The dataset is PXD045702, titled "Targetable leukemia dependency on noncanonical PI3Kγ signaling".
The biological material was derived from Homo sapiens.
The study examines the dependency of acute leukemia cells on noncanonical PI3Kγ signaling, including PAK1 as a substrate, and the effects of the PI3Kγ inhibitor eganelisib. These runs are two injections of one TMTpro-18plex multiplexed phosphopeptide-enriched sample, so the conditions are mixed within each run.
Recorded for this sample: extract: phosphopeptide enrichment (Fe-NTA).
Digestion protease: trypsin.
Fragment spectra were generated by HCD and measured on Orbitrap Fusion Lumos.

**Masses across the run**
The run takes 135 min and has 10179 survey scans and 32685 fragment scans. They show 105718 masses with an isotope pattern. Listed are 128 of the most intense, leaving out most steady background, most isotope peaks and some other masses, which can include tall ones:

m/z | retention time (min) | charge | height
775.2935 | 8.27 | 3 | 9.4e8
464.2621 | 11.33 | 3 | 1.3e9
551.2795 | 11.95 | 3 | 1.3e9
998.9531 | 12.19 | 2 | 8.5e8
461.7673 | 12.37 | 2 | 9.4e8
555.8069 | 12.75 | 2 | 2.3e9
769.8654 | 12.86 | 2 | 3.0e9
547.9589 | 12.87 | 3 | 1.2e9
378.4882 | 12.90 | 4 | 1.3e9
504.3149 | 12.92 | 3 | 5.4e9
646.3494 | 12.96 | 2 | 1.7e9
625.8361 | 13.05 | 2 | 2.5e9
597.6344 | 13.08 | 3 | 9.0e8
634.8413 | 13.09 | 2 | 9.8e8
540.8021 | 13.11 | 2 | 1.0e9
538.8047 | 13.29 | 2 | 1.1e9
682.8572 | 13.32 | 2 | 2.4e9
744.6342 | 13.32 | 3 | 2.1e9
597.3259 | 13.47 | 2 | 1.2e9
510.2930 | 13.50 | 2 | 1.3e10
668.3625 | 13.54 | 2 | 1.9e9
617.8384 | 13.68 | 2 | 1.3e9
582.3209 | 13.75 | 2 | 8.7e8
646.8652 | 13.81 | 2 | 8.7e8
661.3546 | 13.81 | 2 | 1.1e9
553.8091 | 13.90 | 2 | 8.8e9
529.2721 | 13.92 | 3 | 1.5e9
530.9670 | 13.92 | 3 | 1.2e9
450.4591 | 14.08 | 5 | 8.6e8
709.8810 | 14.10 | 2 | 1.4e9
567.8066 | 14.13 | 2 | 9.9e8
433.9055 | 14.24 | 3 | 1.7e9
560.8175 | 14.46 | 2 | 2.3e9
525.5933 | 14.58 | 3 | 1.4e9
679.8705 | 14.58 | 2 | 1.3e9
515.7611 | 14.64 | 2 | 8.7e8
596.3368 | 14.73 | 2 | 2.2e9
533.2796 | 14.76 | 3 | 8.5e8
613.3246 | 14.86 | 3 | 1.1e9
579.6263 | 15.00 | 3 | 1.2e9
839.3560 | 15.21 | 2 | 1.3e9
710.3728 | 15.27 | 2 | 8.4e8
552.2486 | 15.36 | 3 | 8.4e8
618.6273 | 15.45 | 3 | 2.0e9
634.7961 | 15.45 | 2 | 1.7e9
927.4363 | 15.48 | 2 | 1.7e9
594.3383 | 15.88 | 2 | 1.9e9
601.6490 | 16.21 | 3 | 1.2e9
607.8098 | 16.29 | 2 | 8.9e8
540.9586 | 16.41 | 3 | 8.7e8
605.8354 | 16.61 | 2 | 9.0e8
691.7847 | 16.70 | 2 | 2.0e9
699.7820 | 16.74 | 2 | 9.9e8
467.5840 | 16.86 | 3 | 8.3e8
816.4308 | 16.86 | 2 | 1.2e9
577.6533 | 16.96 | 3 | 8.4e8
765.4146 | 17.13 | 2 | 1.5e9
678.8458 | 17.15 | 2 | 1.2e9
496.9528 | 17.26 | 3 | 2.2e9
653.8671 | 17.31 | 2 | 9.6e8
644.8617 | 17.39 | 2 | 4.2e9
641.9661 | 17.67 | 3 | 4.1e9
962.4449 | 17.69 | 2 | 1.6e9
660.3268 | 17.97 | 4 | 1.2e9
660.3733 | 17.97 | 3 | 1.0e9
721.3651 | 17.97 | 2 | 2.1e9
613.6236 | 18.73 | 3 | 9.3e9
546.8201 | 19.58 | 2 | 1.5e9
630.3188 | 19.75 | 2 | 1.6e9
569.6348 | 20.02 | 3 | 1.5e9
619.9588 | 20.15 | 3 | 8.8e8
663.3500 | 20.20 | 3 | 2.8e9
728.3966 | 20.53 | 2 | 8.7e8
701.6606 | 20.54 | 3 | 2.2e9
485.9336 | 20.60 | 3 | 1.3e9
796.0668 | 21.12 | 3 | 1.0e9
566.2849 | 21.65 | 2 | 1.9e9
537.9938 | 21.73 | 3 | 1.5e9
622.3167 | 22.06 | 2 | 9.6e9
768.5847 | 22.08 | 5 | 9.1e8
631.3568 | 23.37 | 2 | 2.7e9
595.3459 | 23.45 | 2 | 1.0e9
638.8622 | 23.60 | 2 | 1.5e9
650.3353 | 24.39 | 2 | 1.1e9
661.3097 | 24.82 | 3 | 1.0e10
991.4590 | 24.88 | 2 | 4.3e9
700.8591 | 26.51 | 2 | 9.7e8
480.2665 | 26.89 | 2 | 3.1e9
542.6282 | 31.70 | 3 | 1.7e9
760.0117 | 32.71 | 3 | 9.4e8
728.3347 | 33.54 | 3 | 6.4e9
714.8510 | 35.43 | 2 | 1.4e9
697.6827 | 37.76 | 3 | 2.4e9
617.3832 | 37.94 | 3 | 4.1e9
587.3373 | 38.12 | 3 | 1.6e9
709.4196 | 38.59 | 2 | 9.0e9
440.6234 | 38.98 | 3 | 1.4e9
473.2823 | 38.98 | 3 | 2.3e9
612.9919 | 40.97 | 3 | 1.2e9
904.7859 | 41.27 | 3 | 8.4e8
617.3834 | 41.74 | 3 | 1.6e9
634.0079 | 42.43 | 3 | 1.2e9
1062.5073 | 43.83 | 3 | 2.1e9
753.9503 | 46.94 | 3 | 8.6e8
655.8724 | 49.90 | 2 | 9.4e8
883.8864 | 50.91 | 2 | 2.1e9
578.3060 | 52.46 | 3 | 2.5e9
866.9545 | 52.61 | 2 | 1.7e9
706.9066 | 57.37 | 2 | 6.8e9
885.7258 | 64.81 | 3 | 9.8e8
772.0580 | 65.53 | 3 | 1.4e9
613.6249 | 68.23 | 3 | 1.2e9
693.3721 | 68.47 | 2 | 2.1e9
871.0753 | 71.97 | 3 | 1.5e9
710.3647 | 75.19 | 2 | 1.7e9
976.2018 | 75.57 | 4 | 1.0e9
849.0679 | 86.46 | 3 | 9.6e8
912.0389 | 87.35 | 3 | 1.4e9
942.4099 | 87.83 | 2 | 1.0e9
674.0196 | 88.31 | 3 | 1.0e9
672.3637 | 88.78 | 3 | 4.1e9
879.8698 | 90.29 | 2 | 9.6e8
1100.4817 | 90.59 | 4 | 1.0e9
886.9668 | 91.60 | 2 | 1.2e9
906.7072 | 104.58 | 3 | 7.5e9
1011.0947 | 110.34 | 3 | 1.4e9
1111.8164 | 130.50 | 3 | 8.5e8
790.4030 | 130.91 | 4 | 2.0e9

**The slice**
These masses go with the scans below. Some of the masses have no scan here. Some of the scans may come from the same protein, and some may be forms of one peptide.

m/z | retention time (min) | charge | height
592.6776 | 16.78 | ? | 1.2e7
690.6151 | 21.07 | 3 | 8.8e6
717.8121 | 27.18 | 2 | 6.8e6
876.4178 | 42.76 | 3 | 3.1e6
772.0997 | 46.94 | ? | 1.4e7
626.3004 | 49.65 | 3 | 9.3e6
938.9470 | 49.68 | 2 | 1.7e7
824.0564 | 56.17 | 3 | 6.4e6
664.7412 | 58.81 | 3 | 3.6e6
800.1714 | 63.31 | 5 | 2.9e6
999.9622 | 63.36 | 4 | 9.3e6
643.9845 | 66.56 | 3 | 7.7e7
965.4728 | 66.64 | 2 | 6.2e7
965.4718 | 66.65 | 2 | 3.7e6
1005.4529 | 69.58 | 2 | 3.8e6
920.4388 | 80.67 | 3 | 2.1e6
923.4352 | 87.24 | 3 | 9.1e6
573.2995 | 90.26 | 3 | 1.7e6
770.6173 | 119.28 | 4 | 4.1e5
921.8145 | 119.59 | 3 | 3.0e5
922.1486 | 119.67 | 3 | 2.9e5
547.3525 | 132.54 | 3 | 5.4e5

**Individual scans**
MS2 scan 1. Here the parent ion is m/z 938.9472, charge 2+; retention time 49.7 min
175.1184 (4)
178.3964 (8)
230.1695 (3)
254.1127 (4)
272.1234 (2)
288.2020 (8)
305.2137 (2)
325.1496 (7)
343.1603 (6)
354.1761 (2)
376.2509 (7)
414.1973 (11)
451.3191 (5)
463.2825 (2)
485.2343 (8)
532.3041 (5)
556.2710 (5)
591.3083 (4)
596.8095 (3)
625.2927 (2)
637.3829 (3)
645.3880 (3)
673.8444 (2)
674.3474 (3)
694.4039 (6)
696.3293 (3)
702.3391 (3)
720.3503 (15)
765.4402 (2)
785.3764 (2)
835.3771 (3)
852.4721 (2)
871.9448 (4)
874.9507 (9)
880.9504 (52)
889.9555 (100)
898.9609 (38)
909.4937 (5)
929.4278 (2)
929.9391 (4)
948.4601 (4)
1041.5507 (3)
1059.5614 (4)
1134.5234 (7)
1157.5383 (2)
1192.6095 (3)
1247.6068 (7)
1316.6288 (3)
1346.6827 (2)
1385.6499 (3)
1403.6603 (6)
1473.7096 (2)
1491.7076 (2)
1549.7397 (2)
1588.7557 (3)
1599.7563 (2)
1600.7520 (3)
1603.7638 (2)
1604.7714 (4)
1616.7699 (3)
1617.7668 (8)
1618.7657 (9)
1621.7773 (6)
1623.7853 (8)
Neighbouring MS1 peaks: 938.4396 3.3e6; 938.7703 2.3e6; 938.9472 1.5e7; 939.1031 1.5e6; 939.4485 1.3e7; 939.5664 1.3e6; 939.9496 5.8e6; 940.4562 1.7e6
Possible sequences:
1) (+304.21)-ASS(+79.97)LGEIDESSELR (confidence 99%)
Source protein: Serine/threonine-protein kinase N2 (PKN2, Q16513)
Fragment assignments: {"175.1184": "y1", "288.2020": "y2", "305.2137": "whole tag", "376.2509": "b1", "463.2825": "b2", "532.3041": "b3-H3PO4", "591.3083": "y5", "645.3880": "b4-H3PO4", "702.3391": "y6-H2O", "720.3503": "y6", "835.3771": "y7", "889.9555": "parent-H3PO4²⁺", "929.4278": "b6", "929.9391": "parent-H2O²⁺", "948.4601": "y8", "1059.5614": "b8-H3PO4", "1134.5234": "y10", "1157.5383": "b8", "1247.6068": "y11", "1316.6288": "y12-H3PO4", "1403.6603": "y13-H3PO4", "1491.7076": "b12-H3PO4"}

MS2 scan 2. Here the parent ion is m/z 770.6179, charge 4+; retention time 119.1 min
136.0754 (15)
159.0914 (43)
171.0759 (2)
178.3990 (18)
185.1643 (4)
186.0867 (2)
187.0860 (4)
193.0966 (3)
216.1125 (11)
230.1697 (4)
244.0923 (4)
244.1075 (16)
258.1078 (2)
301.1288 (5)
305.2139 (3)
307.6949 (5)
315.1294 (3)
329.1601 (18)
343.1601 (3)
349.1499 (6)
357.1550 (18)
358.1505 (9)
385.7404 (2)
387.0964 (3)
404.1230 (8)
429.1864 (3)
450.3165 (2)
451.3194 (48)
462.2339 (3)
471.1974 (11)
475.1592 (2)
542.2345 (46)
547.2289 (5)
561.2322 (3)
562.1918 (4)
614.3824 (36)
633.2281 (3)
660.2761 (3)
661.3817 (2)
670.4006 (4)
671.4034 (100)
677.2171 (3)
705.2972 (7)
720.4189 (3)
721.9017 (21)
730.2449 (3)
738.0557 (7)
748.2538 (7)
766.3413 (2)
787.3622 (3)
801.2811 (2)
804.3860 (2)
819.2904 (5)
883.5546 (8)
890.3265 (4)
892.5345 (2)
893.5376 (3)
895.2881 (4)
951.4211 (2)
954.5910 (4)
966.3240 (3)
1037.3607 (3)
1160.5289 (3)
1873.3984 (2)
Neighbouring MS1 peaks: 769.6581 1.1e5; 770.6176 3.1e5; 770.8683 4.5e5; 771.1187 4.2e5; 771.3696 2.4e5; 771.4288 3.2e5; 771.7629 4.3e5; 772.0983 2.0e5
Possible sequences:
1) (+42.01)-AGWNAYIDNLM(+15.99)ADGTC(+57.02)QDAAIVGYK(+304.21) (confidence 99%)
Source protein: Profilin-1 (PFN1, P07737)
Fragment assignments: {"136.0754": "imm Y", "159.0914": "imm W", "171.0759": "b2", "186.0867": "NA internal", "216.1125": "GW-CO internal", "244.0923": "QD internal", "244.1075": "GW internal", "258.1078": "DAA internal", "301.1288": "WN internal", "305.2139": "whole tag", "307.6949": "y2²⁺", "315.1294": "QDA internal", "329.1601": "a3", "343.1601": "IDN internal", "349.1499": "NAY internal", "357.1550": "b3", "358.1505": "GWN internal", "385.7404": "y4²⁺", "404.1230": "C(+57.02)QD internal", "429.1864": "GWNA internal", "451.3194": "y1", "462.2339": "NAYI internal", "471.1974": "b4", "475.1592": "C(+57.02)QDA internal", "542.2345": "b5", "614.3824": "y2", "671.4034": "y3", "705.2972": "b6", "883.5546": "y5", "954.5910": "y6", "1160.5289": "b10"}

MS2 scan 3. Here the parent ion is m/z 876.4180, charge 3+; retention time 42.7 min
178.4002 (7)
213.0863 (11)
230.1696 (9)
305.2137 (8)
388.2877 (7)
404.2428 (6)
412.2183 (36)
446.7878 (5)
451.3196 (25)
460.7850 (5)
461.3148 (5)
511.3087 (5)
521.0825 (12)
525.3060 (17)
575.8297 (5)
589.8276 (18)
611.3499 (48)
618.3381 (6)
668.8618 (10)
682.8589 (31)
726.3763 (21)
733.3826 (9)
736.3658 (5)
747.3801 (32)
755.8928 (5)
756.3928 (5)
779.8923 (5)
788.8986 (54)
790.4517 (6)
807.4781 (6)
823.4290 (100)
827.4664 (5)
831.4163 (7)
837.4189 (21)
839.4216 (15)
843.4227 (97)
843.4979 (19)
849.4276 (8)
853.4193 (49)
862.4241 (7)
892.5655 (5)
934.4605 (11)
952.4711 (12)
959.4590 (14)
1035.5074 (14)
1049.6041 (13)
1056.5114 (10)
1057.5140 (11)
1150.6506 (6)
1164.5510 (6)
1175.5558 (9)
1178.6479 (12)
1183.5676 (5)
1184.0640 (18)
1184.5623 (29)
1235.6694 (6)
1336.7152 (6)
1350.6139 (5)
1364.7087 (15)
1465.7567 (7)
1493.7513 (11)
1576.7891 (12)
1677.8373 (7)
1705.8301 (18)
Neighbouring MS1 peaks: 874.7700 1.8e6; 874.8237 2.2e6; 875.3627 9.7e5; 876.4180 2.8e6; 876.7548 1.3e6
Possible sequences:
1) (+304.21)-RAFQLEEGEET(+79.97)EPDC(+57.02)K(+304.21) isolated at M+1 (confidence 99%)
Source protein: Coilin (COIL, P38432)
Fragment assignments: {"213.0863": "PD internal", "305.2137": "whole tag", "404.2428": "b4²⁺", "412.2183": "y4²⁺", "451.3196": "y1", "460.7850": "b5²⁺", "461.3148": "b1", "525.3060": "b6²⁺", "589.8276": "b7²⁺", "611.3499": "y2", "618.3381": "b8²⁺", "682.8589": "b9²⁺", "726.3763": "y3", "747.3801": "b10²⁺", "788.8986": "b11-H3PO4²⁺", "790.4517": "b4-NH3", "807.4781": "b4", "823.4290": "y4", "843.4227": "parent-H3PO4³⁺", "853.4193": "b12-H3PO4²⁺", "934.4605": "y5-H2O", "952.4711": "y5", "959.4590": "b14-H3PO4²⁺", "1035.5074": "y6-H3PO4", "1049.6041": "b6", "1150.6506": "a7", "1164.5510": "y7-H3PO4", "1178.6479": "b7", "1235.6694": "b8", "1336.7152": "a9", "1350.6139": "y9-H3PO4", "1364.7087": "b9", "1465.7567": "a10", "1493.7513": "b10", "1576.7891": "b11-H3PO4", "1705.8301": "b12-H3PO4"}

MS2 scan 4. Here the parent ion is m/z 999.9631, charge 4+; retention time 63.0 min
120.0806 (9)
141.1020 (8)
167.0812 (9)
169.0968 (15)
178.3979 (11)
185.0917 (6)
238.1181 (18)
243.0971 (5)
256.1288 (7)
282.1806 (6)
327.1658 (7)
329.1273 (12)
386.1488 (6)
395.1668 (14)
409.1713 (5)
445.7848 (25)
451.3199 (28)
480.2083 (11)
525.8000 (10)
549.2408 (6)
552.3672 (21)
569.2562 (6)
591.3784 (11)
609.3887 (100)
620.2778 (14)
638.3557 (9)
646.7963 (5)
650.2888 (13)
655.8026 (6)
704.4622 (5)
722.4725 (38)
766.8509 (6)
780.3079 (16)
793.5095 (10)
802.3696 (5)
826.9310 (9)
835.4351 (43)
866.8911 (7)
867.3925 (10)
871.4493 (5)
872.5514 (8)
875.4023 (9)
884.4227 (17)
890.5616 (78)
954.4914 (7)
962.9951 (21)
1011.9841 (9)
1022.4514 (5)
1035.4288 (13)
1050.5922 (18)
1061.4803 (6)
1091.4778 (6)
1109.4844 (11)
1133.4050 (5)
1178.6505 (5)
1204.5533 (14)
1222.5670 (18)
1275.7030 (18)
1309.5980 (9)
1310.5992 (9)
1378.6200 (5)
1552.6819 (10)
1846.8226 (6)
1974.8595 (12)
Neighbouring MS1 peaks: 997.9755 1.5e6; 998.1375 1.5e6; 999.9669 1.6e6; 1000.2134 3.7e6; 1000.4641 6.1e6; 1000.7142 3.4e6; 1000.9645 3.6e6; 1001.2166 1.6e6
Possible sequences:
1) (+42.01)-AEPSAATQSHSISSSSFGAEPSAPGGGGS(+79.97)PGAC(+57.02)PALGTK(+304.21) (confidence 90%)
Source protein: Reticulon-3 (RTN3, O95197)
Fragment assignments: {"120.0806": "imm F", "141.1020": "AP-CO internal", "167.0812": "PS-H2O internal", "169.0968": "AP internal", "185.0917": "PS internal", "238.1181": "PSA-H2O internal", "243.0971": "b2", "256.1288": "PSA internal", "282.1806": "PAL internal", "327.1658": "PSAA internal", "329.1273": "AC(+57.02)P internal", "386.1488": "PGAC(+57.02) internal", "409.1713": "b4-H2O", "445.7848": "y6²⁺", "451.3199": "y1", "480.2083": "b5-H2O", "525.8000": "y7²⁺", "552.3672": "y2", "569.2562": "b6", "591.3784": "y3-H2O", "609.3887": "y3", "638.3557": "y10²⁺", "646.7963": "b13-NH3²⁺", "704.4622": "y4-H2O", "722.4725": "y4", "793.5095": "y5", "835.4351": "y16-H3PO4²⁺", "872.5514": "y6-H2O", "884.4227": "y16²⁺", "890.5616": "y6", "962.9951": "y19-H3PO4²⁺", "1011.9841": "y19²⁺", "1022.4514": "b10", "1050.5922": "y7", "1091.4778": "b11-H2O", "1109.4844": "b11", "1178.6505": "y9", "1204.5533": "b12-H2O", "1222.5670": "b12", "1275.7030": "y10", "1309.5980": "b13", "1310.5992": "b13 M+1", "1378.6200": "b14-H2O", "1552.6819": "b16-H2O", "1974.8595": "b20"}

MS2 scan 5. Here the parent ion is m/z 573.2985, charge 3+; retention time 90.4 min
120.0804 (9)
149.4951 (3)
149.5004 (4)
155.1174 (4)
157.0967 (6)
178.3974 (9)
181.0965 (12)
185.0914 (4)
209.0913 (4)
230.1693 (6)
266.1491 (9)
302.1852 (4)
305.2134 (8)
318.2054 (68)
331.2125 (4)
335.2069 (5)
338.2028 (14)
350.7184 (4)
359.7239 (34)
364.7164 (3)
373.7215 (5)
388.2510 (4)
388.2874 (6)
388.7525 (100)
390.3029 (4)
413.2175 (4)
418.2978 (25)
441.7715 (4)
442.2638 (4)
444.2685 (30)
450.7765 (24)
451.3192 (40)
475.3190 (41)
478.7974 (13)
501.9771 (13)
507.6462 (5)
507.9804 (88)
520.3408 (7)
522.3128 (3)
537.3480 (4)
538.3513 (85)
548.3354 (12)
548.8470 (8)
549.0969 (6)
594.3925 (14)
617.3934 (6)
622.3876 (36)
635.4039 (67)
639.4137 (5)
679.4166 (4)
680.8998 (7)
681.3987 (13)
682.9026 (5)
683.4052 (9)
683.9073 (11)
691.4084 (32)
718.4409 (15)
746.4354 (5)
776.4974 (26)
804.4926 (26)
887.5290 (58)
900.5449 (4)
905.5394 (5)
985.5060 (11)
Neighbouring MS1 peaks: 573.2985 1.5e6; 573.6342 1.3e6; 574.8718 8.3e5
Possible sequences:
1) (+304.21)-LGFS(+79.97)LT(+79.97)PSK(+304.21) (confidence 99%)
Source protein: Coilin (COIL, P38432)
Fragment assignments: {"120.0804": "imm F", "157.0967": "PS-CO internal", "185.0914": "PS internal", "305.2134": "whole tag", "318.2054": "y3²⁺", "359.7239": "y4-H3PO4²⁺", "390.3029": "a1", "418.2978": "b1", "451.3192": "y1", "475.3190": "b2", "520.3408": "y2-H2O", "538.3513": "y2", "594.3925": "a3", "617.3934": "y3-H2O", "622.3876": "b3", "635.4039": "y3", "691.4084": "b4-H3PO4", "718.4409": "y4-H3PO4", "804.4926": "b5-H3PO4", "985.5060": "b6-H3PO4"}

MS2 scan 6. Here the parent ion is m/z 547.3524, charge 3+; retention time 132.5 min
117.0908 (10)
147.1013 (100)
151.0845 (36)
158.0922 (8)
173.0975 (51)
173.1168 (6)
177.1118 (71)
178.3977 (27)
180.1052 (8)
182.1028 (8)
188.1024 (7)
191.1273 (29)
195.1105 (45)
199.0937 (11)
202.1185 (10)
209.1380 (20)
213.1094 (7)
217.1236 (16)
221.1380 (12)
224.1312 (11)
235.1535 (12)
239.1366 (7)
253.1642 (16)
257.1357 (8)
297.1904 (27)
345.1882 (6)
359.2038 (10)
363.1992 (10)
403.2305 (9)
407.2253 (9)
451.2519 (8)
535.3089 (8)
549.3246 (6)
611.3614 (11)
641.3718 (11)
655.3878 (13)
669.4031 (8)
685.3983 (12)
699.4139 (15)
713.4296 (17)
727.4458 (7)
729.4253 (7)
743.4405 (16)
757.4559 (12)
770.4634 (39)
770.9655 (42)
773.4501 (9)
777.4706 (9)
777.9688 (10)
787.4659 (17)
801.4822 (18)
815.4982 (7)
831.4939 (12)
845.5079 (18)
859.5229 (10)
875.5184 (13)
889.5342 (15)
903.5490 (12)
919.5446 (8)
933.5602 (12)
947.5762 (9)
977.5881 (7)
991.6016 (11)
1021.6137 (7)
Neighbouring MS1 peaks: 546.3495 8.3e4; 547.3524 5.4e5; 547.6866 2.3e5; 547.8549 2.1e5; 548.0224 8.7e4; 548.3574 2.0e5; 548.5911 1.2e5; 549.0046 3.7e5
Possible sequences: none found

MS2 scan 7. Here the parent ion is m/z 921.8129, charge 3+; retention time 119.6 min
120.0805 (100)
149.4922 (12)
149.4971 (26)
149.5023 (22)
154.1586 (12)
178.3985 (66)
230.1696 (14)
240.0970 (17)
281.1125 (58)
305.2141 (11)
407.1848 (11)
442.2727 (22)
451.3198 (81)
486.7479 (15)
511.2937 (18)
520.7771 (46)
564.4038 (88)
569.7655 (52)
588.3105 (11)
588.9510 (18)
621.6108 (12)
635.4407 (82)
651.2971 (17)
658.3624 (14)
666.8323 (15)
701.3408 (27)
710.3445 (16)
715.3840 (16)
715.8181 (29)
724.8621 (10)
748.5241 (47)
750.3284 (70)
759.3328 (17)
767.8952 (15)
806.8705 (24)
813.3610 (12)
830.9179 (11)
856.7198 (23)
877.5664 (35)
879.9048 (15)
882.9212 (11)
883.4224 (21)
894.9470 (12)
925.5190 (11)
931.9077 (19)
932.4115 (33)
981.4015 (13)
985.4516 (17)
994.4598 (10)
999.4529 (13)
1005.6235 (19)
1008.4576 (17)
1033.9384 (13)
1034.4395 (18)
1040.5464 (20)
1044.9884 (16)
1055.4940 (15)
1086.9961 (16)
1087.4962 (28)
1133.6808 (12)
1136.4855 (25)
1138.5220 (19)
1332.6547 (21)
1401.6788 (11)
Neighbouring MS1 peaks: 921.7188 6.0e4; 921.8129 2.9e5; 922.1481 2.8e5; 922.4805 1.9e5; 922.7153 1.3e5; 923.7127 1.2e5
Possible sequences:
1) (+304.21)-HS(+79.97)FGPLDYESLQQELALK(+304.21) (confidence 99%)
Source protein: Isoform 3 of Glutaminase kidney isoform, mitochondrial (GLS, O94925-3)
Fragment assignments: {"120.0805": "imm F", "305.2141": "whole tag", "407.1848": "b4²⁺", "442.2727": "b1", "451.3198": "y1", "511.2937": "b2-H3PO4", "520.7771": "b7-H3PO4²⁺", "564.4038": "y2", "569.7655": "b7²⁺", "635.4407": "y3", "651.2971": "b8²⁺", "658.3624": "b3-H3PO4", "666.8323": "b9-H3PO4²⁺", "710.3445": "b10-H3PO4²⁺", "715.3840": "b4-H3PO4", "715.8181": "b9²⁺", "748.5241": "y4", "750.3284": "b10-H2O²⁺", "759.3328": "b10²⁺", "806.8705": "b11-H2O²⁺", "813.3610": "b4", "830.9179": "b12-H3PO4²⁺", "877.5664": "y5", "879.9048": "b12²⁺", "894.9470": "b13-H3PO4²⁺", "925.5190": "b6-H3PO4", "999.4529": "b14-H2O²⁺", "1005.6235": "y6", "1008.4576": "b14²⁺", "1040.5464": "b7-H3PO4", "1133.6808": "y7", "1138.5220": "b7", "1332.6547": "b9-H3PO4"}

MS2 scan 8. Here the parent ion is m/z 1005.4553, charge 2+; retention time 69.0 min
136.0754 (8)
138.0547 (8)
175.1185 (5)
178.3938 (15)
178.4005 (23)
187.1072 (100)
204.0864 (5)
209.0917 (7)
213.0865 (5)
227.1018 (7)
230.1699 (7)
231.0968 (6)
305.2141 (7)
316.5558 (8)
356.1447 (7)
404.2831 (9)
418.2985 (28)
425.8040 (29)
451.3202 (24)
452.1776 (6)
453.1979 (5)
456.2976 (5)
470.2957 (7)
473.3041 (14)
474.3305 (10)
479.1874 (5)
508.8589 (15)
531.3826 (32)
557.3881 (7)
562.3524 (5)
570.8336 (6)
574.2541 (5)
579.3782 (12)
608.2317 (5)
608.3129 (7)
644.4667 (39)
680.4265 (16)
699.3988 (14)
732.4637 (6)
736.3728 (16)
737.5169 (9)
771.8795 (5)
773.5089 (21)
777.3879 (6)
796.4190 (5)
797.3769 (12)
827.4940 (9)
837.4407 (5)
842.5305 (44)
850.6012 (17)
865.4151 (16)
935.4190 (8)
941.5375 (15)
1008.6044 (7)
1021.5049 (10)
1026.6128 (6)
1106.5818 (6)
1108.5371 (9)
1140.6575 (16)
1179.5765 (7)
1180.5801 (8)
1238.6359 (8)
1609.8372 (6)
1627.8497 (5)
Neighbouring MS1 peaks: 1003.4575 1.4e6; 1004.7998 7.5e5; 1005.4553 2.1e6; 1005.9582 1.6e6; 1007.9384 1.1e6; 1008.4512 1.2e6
Possible sequences:
1) (+304.21)-LIIES(+79.97)PSNTS(+79.97)STEPA (confidence 45%)
2) (+304.21)-LIIES(+79.97)PSNTSS(+79.97)TEPA (confidence 30%)
3) (+304.21)-LIIES(+79.97)PSNT(+79.97)SSTEPA (confidence 10%)
4) (+304.21)-LIIES(+79.97)PSNTSST(+79.97)EPA (confidence 10%)
Too few site-determining ions to place the modification firmly.
Source protein: Coilin (COIL, P38432)
Fragment assignments (top candidate): {"187.1072": "y2", "305.2141": "whole tag", "418.2985": "b1", "531.3826": "b2", "644.4667": "b3", "773.5089": "b4", "842.5305": "b5-H3PO4", "1026.6128": "b7-H3PO4", "1106.5818": "b7-H2O", "1140.6575": "b8-H3PO4", "1238.6359": "b8"}

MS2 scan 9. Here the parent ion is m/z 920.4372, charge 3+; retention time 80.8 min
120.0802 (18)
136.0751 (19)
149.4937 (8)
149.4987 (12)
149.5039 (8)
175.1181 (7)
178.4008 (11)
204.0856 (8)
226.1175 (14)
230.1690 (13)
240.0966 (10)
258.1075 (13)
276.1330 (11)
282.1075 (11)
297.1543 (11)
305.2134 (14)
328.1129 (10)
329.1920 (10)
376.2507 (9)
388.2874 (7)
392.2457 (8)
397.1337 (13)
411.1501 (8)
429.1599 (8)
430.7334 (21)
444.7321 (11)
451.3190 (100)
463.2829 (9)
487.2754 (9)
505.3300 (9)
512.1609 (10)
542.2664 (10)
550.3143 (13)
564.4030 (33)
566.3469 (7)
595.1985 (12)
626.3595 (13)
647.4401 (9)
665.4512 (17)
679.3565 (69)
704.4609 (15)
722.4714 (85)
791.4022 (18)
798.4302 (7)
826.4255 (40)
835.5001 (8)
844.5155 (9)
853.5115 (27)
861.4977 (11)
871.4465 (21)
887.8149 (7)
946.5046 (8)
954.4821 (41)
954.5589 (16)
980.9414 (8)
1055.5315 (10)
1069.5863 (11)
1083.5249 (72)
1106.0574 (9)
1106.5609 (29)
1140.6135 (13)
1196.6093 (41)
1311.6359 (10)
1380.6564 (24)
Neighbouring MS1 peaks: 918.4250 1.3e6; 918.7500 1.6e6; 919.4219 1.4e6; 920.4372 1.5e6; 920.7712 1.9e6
Possible sequences:
1) (+304.21)-SASEFQELDS(+79.97)PDDTMGTIK(+304.21) (confidence 99%)
Source protein: Mitogen-activated protein kinase kinase kinase kinase 2 (MAP4K2, Q12851)
Fragment assignments: {"120.0802": "imm F", "240.0966": "QE-H2O internal", "258.1075": "QE internal", "276.1330": "FQ internal", "305.2134": "whole tag", "328.1129": "PDD internal", "392.2457": "b1", "429.1599": "PDDT internal", "451.3190": "y1", "463.2829": "b2", "550.3143": "b3", "564.4030": "y2", "647.4401": "y3-H2O", "665.4512": "y3", "679.3565": "b4", "704.4609": "y4-H2O", "722.4714": "y4", "798.4302": "a5", "826.4255": "b5", "835.5001": "y5-H2O", "853.5115": "y5", "954.4821": "b6", "954.5589": "y6", "1055.5315": "a7", "1069.5863": "y7", "1083.5249": "b7", "1196.6093": "b8", "1311.6359": "b9", "1380.6564": "b10-H3PO4"}

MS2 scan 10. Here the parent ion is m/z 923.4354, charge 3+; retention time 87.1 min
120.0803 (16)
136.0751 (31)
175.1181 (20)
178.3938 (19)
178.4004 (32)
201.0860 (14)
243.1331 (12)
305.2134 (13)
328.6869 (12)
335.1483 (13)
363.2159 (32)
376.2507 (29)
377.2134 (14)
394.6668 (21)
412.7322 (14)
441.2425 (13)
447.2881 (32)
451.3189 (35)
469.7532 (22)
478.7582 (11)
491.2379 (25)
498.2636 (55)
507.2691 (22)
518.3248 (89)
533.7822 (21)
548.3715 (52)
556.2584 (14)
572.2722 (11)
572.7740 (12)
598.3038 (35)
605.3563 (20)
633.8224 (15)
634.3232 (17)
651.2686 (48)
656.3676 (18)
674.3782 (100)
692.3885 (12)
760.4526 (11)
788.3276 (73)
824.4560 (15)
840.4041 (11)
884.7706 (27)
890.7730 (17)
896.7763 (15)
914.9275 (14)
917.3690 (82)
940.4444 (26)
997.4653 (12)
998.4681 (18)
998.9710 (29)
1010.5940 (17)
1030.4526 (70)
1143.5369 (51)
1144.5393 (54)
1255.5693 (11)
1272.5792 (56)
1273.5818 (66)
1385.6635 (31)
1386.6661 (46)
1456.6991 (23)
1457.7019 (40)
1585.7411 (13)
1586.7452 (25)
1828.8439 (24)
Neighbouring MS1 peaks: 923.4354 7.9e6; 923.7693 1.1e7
Possible sequences: not identified

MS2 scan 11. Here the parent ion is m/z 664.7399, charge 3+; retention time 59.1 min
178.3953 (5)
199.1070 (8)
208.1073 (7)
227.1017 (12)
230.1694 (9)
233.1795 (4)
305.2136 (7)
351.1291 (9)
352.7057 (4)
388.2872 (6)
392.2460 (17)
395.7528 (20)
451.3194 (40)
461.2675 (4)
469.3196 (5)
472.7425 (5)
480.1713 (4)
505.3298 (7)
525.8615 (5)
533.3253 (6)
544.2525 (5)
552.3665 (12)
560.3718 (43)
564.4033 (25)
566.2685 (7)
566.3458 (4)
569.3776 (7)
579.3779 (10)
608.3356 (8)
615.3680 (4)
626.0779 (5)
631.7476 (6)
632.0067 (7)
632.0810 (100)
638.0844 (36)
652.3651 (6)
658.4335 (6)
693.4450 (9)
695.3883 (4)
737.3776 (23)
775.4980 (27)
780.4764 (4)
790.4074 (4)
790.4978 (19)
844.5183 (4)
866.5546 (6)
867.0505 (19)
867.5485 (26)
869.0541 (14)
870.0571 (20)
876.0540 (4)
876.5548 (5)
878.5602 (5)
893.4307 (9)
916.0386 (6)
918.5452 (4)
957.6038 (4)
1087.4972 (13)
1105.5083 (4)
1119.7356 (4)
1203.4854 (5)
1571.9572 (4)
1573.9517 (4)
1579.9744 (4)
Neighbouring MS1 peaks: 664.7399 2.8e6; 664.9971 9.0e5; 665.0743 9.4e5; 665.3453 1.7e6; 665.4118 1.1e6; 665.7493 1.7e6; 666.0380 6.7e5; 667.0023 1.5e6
Possible sequences:
1) (+304.21)-SLK(+304.21)LS(+79.97)PVQK(+304.21) (confidence 99%)
Source protein: X-linked retinitis pigmentosa GTPase regulator (RPGR, Q92834)
Fragment assignments: {"305.2136": "whole tag", "392.2460": "b1", "451.3194": "y1", "469.3196": "b3²⁺", "505.3298": "b2", "525.8615": "b4²⁺", "560.3718": "b5-H3PO4²⁺", "579.3779": "y2", "632.0810": "parent-H3PO4³⁺", "658.4335": "b7-H3PO4²⁺", "775.4980": "y4", "844.5183": "y5-H3PO4", "957.6038": "y6-H3PO4", "1119.7356": "b5-H3PO4"}

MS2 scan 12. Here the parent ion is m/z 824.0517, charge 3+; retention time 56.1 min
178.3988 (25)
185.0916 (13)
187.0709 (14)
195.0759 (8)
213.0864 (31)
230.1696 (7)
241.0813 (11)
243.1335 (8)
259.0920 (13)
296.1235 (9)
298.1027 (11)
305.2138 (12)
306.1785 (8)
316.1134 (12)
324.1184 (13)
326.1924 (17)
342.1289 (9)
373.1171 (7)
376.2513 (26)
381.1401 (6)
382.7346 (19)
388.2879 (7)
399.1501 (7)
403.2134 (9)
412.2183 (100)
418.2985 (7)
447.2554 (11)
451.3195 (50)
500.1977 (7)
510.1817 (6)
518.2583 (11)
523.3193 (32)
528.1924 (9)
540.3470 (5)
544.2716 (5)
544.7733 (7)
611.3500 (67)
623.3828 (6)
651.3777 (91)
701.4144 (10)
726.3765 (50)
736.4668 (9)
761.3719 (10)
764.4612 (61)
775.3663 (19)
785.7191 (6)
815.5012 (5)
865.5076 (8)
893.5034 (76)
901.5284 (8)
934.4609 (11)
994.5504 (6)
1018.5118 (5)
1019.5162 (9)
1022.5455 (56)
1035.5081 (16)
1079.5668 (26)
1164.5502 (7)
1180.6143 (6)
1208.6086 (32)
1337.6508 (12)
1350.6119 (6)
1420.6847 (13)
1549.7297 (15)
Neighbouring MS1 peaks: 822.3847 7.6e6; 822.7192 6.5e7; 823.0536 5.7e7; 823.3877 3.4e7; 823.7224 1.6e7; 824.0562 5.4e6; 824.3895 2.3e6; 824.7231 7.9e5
Possible sequences:
1) (+304.21)-AFQLEEGEET(+79.97)EPDC(+57.02)K(+304.21) (confidence 99%)
Source protein: Coilin (COIL, P38432)
Fragment assignments: {"185.0916": "PD-CO internal", "187.0709": "EG internal", "213.0864": "PD internal", "241.0813": "EE-H2O internal", "243.1335": "LE internal", "259.0920": "EE internal", "298.1027": "EEG-H2O internal", "305.2138": "whole tag", "306.1785": "y2²⁺", "316.1134": "EEG internal", "324.1184": "EPD-H2O internal", "342.1289": "EPD internal", "373.1171": "PDC(+57.02) internal", "376.2513": "b1", "403.2134": "y4-H2O²⁺", "412.2183": "y4²⁺", "451.3195": "y1", "518.2583": "y6-H3PO4²⁺", "523.3193": "b2", "611.3500": "y2", "623.3828": "a3", "651.3777": "b3", "726.3765": "y3", "736.4668": "a4", "764.4612": "b4", "865.5076": "a5", "893.5034": "b5", "934.4609": "y5-H2O", "994.5504": "a6", "1022.5455": "b6", "1035.5081": "y6-H3PO4", "1079.5668": "b7", "1164.5502": "y7-H3PO4", "1180.6143": "a8", "1208.6086": "b8", "1337.6508": "b9", "1350.6119": "y9-H3PO4", "1420.6847": "b10-H3PO4", "1549.7297": "b11-H3PO4"}

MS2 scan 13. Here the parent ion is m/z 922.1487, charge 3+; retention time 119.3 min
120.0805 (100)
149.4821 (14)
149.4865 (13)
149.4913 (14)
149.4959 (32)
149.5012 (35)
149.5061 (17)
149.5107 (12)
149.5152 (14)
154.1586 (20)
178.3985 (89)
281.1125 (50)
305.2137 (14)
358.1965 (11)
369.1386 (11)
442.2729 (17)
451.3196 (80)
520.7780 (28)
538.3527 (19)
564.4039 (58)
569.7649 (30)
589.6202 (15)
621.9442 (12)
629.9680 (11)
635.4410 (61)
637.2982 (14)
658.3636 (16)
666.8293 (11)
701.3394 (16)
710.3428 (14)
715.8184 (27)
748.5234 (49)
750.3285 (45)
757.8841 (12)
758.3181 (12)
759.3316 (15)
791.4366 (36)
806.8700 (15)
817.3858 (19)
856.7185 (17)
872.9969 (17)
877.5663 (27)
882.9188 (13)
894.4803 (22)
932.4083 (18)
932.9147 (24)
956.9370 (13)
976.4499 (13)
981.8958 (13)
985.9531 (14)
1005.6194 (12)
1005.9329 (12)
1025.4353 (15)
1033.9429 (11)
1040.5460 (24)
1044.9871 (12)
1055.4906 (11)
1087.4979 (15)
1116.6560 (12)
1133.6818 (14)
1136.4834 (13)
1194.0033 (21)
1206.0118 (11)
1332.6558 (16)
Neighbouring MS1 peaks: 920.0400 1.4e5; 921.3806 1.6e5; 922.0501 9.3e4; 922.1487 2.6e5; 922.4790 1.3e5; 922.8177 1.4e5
Possible sequences:
1) (+304.21)-HS(+79.97)FGPLDYESLQQELALK(+304.21) isolated at M+1 (confidence 99%)
Source protein: Isoform 3 of Glutaminase kidney isoform, mitochondrial (GLS, O94925-3)
Fragment assignments: {"120.0805": "imm F", "305.2137": "whole tag", "358.1965": "b4-H3PO4²⁺", "442.2729": "b1", "451.3196": "y1", "520.7780": "b7-H3PO4²⁺", "564.4039": "y2", "569.7649": "b7²⁺", "635.4410": "y3", "658.3636": "b3-H3PO4", "666.8293": "b9-H3PO4²⁺", "710.3428": "b10-H3PO4²⁺", "715.8184": "b9²⁺", "748.5234": "y4", "750.3285": "b10-H2O²⁺", "759.3316": "b10²⁺", "806.8700": "b11-H2O²⁺", "877.5663": "y5", "1005.6194": "y6", "1040.5460": "b7-H3PO4", "1116.6560": "y7-NH3", "1133.6818": "y7", "1332.6558": "b9-H3PO4"}

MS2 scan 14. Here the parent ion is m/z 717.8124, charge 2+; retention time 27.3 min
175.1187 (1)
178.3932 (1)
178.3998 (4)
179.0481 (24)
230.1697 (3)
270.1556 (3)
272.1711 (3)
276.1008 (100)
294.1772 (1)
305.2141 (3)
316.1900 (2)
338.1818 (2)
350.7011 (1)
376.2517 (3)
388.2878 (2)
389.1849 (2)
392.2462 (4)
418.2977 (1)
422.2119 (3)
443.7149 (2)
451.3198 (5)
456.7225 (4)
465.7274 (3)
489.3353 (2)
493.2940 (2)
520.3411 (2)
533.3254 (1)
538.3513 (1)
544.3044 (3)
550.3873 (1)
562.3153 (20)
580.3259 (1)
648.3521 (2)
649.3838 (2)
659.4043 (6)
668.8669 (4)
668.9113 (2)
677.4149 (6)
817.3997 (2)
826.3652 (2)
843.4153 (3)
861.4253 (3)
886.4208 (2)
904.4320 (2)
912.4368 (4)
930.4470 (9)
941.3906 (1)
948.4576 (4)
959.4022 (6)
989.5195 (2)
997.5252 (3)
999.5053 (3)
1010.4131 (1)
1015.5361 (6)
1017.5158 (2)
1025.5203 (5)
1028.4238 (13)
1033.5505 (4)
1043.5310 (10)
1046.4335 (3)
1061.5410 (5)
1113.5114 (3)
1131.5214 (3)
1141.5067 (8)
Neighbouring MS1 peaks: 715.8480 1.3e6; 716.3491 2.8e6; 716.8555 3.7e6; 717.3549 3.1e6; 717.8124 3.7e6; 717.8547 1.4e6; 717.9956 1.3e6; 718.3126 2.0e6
Possible sequences:
1) (+304.21)-STS(+79.97)PSDSLPC(+57.02) (confidence 70%)
2) (+304.21)-STSPS(+79.97)DSLPC(+57.02) (confidence 30%)
Too few site-determining ions to place the modification firmly.
Source protein: Krueppel-like factor 16 (KLF16, Q9BXK1)
Fragment assignments (top candidate): {"179.0481": "y1", "276.1008": "y2", "305.2141": "whole tag", "389.1849": "y3", "392.2462": "b1", "493.2940": "b2", "562.3153": "b3-H3PO4", "826.3652": "b5-H2O", "861.4253": "b6-H3PO4", "941.3906": "b6-H2O", "948.4576": "b7-H3PO4", "959.4022": "b6", "1028.4238": "b7-H2O", "1046.4335": "b7", "1061.5410": "b8-H3PO4", "1141.5067": "b8-H2O"}

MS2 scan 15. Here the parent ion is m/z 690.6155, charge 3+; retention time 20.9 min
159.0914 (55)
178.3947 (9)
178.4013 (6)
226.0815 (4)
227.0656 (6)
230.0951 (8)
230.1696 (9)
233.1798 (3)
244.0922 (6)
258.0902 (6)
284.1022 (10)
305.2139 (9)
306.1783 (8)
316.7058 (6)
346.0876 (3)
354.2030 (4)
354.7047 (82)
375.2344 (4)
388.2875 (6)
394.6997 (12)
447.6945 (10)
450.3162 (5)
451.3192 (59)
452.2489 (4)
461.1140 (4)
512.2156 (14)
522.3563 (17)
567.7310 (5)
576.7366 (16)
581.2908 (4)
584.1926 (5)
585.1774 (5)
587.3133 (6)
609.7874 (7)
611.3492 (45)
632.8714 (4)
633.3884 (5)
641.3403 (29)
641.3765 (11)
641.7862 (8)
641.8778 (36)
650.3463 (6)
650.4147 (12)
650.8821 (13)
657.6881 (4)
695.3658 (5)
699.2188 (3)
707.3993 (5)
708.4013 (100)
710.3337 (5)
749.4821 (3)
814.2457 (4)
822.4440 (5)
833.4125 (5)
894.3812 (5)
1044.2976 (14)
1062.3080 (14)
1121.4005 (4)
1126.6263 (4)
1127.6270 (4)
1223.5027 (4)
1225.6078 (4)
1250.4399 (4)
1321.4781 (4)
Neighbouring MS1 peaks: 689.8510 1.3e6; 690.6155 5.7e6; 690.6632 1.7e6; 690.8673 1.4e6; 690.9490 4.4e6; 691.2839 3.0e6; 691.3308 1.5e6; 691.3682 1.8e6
Possible sequences:
1) QDENDDDDDWNPC(+57.02)K(+304.21) (confidence 90%)
Source protein: Importin subunit beta-1 (KPNB1, Q14974)
Fragment assignments: {"159.0914": "imm W", "226.0815": "b2-H2O", "227.0656": "b2-NH3", "230.0951": "PC(+57.02)-CO internal", "244.0922": "b2", "258.0902": "PC(+57.02) internal", "305.2139": "whole tag", "306.1783": "y2²⁺", "346.0876": "DDD internal", "354.7047": "y3²⁺", "451.3192": "y1", "461.1140": "DDDD internal", "584.1926": "b5-H2O", "585.1774": "b5-NH3", "611.3492": "y2", "699.2188": "b6-H2O", "708.4013": "y3", "814.2457": "b7-H2O", "822.4440": "y4", "1044.2976": "b9-H2O", "1062.3080": "b9"}

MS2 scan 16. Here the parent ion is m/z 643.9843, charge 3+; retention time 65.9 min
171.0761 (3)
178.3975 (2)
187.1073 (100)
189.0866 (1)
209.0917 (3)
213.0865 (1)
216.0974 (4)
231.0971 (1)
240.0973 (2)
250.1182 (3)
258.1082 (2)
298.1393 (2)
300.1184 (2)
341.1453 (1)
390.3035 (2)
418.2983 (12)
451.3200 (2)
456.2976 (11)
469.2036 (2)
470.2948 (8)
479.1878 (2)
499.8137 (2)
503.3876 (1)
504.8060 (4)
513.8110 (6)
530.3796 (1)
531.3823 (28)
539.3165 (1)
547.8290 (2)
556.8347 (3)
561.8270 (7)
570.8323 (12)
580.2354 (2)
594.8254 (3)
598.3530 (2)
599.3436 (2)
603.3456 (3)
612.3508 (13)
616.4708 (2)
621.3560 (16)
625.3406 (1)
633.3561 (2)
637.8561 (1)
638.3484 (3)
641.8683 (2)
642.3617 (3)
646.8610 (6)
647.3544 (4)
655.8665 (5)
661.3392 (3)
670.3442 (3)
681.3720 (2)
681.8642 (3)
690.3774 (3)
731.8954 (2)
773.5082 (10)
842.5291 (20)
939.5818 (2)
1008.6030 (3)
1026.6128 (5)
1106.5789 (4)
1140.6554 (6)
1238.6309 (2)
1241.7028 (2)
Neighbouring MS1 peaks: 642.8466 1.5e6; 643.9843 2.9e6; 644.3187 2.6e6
Possible sequences:
1) (+304.21)-LIIES(+79.97)PSNTSSTEPA (confidence 99%)
Source protein: Coilin (COIL, P38432)
Fragment assignments: {"171.0761": "TS-H2O internal", "187.1073": "y2", "189.0866": "TS internal", "213.0865": "TE-H2O internal", "216.0974": "NT internal", "231.0971": "TE internal", "298.1393": "y3-H2O", "390.3035": "a1", "418.2983": "b1", "503.3876": "a2", "531.3823": "b2", "616.4708": "a3", "773.5082": "b4", "842.5291": "b5-H3PO4", "939.5818": "b6-H3PO4", "1026.6128": "b7-H3PO4", "1106.5789": "b7-H2O", "1140.6554": "b8-H3PO4", "1238.6309": "b8", "1241.7028": "b9-H3PO4"}

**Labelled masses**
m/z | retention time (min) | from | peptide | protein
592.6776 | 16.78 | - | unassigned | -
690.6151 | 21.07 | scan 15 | QDENDDDDDWNPC(+57.02)K(+304.21) | KPNB1
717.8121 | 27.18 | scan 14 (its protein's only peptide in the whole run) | (+304.21)-STS(+79.97)PSDSLPC(+57.02) (site uncertain) | KLF16 (rests on one peptide)
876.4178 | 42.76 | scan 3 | (+304.21)-RAFQLEEGEET(+79.97)EPDC(+57.02)K(+304.21) isolated at M+1 | COIL
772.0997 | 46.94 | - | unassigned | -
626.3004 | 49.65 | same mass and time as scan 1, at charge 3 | (+304.21)-ASS(+79.97)LGEIDESSELR | PKN2
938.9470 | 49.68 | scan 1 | (+304.21)-ASS(+79.97)LGEIDESSELR | PKN2
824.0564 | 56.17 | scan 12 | (+304.21)-AFQLEEGEET(+79.97)EPDC(+57.02)K(+304.21) | COIL
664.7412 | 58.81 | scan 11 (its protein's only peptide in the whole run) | (+304.21)-SLK(+304.21)LS(+79.97)PVQK(+304.21) | RPGR (rests on one peptide)
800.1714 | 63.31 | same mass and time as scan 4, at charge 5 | (+42.01)-AEPSAATQSHSISSSSFGAEPSAPGGGGS(+79.97)PGAC(+57.02)PALGTK(+304.21) | RTN3
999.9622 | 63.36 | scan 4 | (+42.01)-AEPSAATQSHSISSSSFGAEPSAPGGGGS(+79.97)PGAC(+57.02)PALGTK(+304.21) | RTN3
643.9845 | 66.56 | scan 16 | (+304.21)-LIIES(+79.97)PSNTSSTEPA | COIL
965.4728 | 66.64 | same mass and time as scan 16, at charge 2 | (+304.21)-LIIES(+79.97)PSNTSSTEPA | COIL
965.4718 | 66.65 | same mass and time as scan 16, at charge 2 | (+304.21)-LIIES(+79.97)PSNTSSTEPA | COIL
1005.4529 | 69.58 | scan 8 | (+304.21)-LIIES(+79.97)PSNTS(+79.97)STEPA (site uncertain) | COIL
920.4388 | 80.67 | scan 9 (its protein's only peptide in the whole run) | (+304.21)-SASEFQELDS(+79.97)PDDTMGTIK(+304.21) | MAP4K2 (rests on one peptide)
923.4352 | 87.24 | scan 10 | unassigned | -
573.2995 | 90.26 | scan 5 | (+304.21)-LGFS(+79.97)LT(+79.97)PSK(+304.21) | COIL
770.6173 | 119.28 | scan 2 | (+42.01)-AGWNAYIDNLM(+15.99)ADGTC(+57.02)QDAAIVGYK(+304.21) | PFN1
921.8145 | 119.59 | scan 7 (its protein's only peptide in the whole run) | (+304.21)-HS(+79.97)FGPLDYESLQQELALK(+304.21) | GLS (rests on one peptide)
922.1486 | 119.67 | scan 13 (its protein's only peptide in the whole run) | (+304.21)-HS(+79.97)FGPLDYESLQQELALK(+304.21) isolated at M+1 | GLS (rests on one peptide)
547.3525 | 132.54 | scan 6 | unassigned | -

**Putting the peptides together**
- Scans 3, 5, 8, 12 and 16: 4 peptides of Coilin (COIL, P38432). These scans cover residues 112-127, 298-306 and 562-576 of its 576 residues.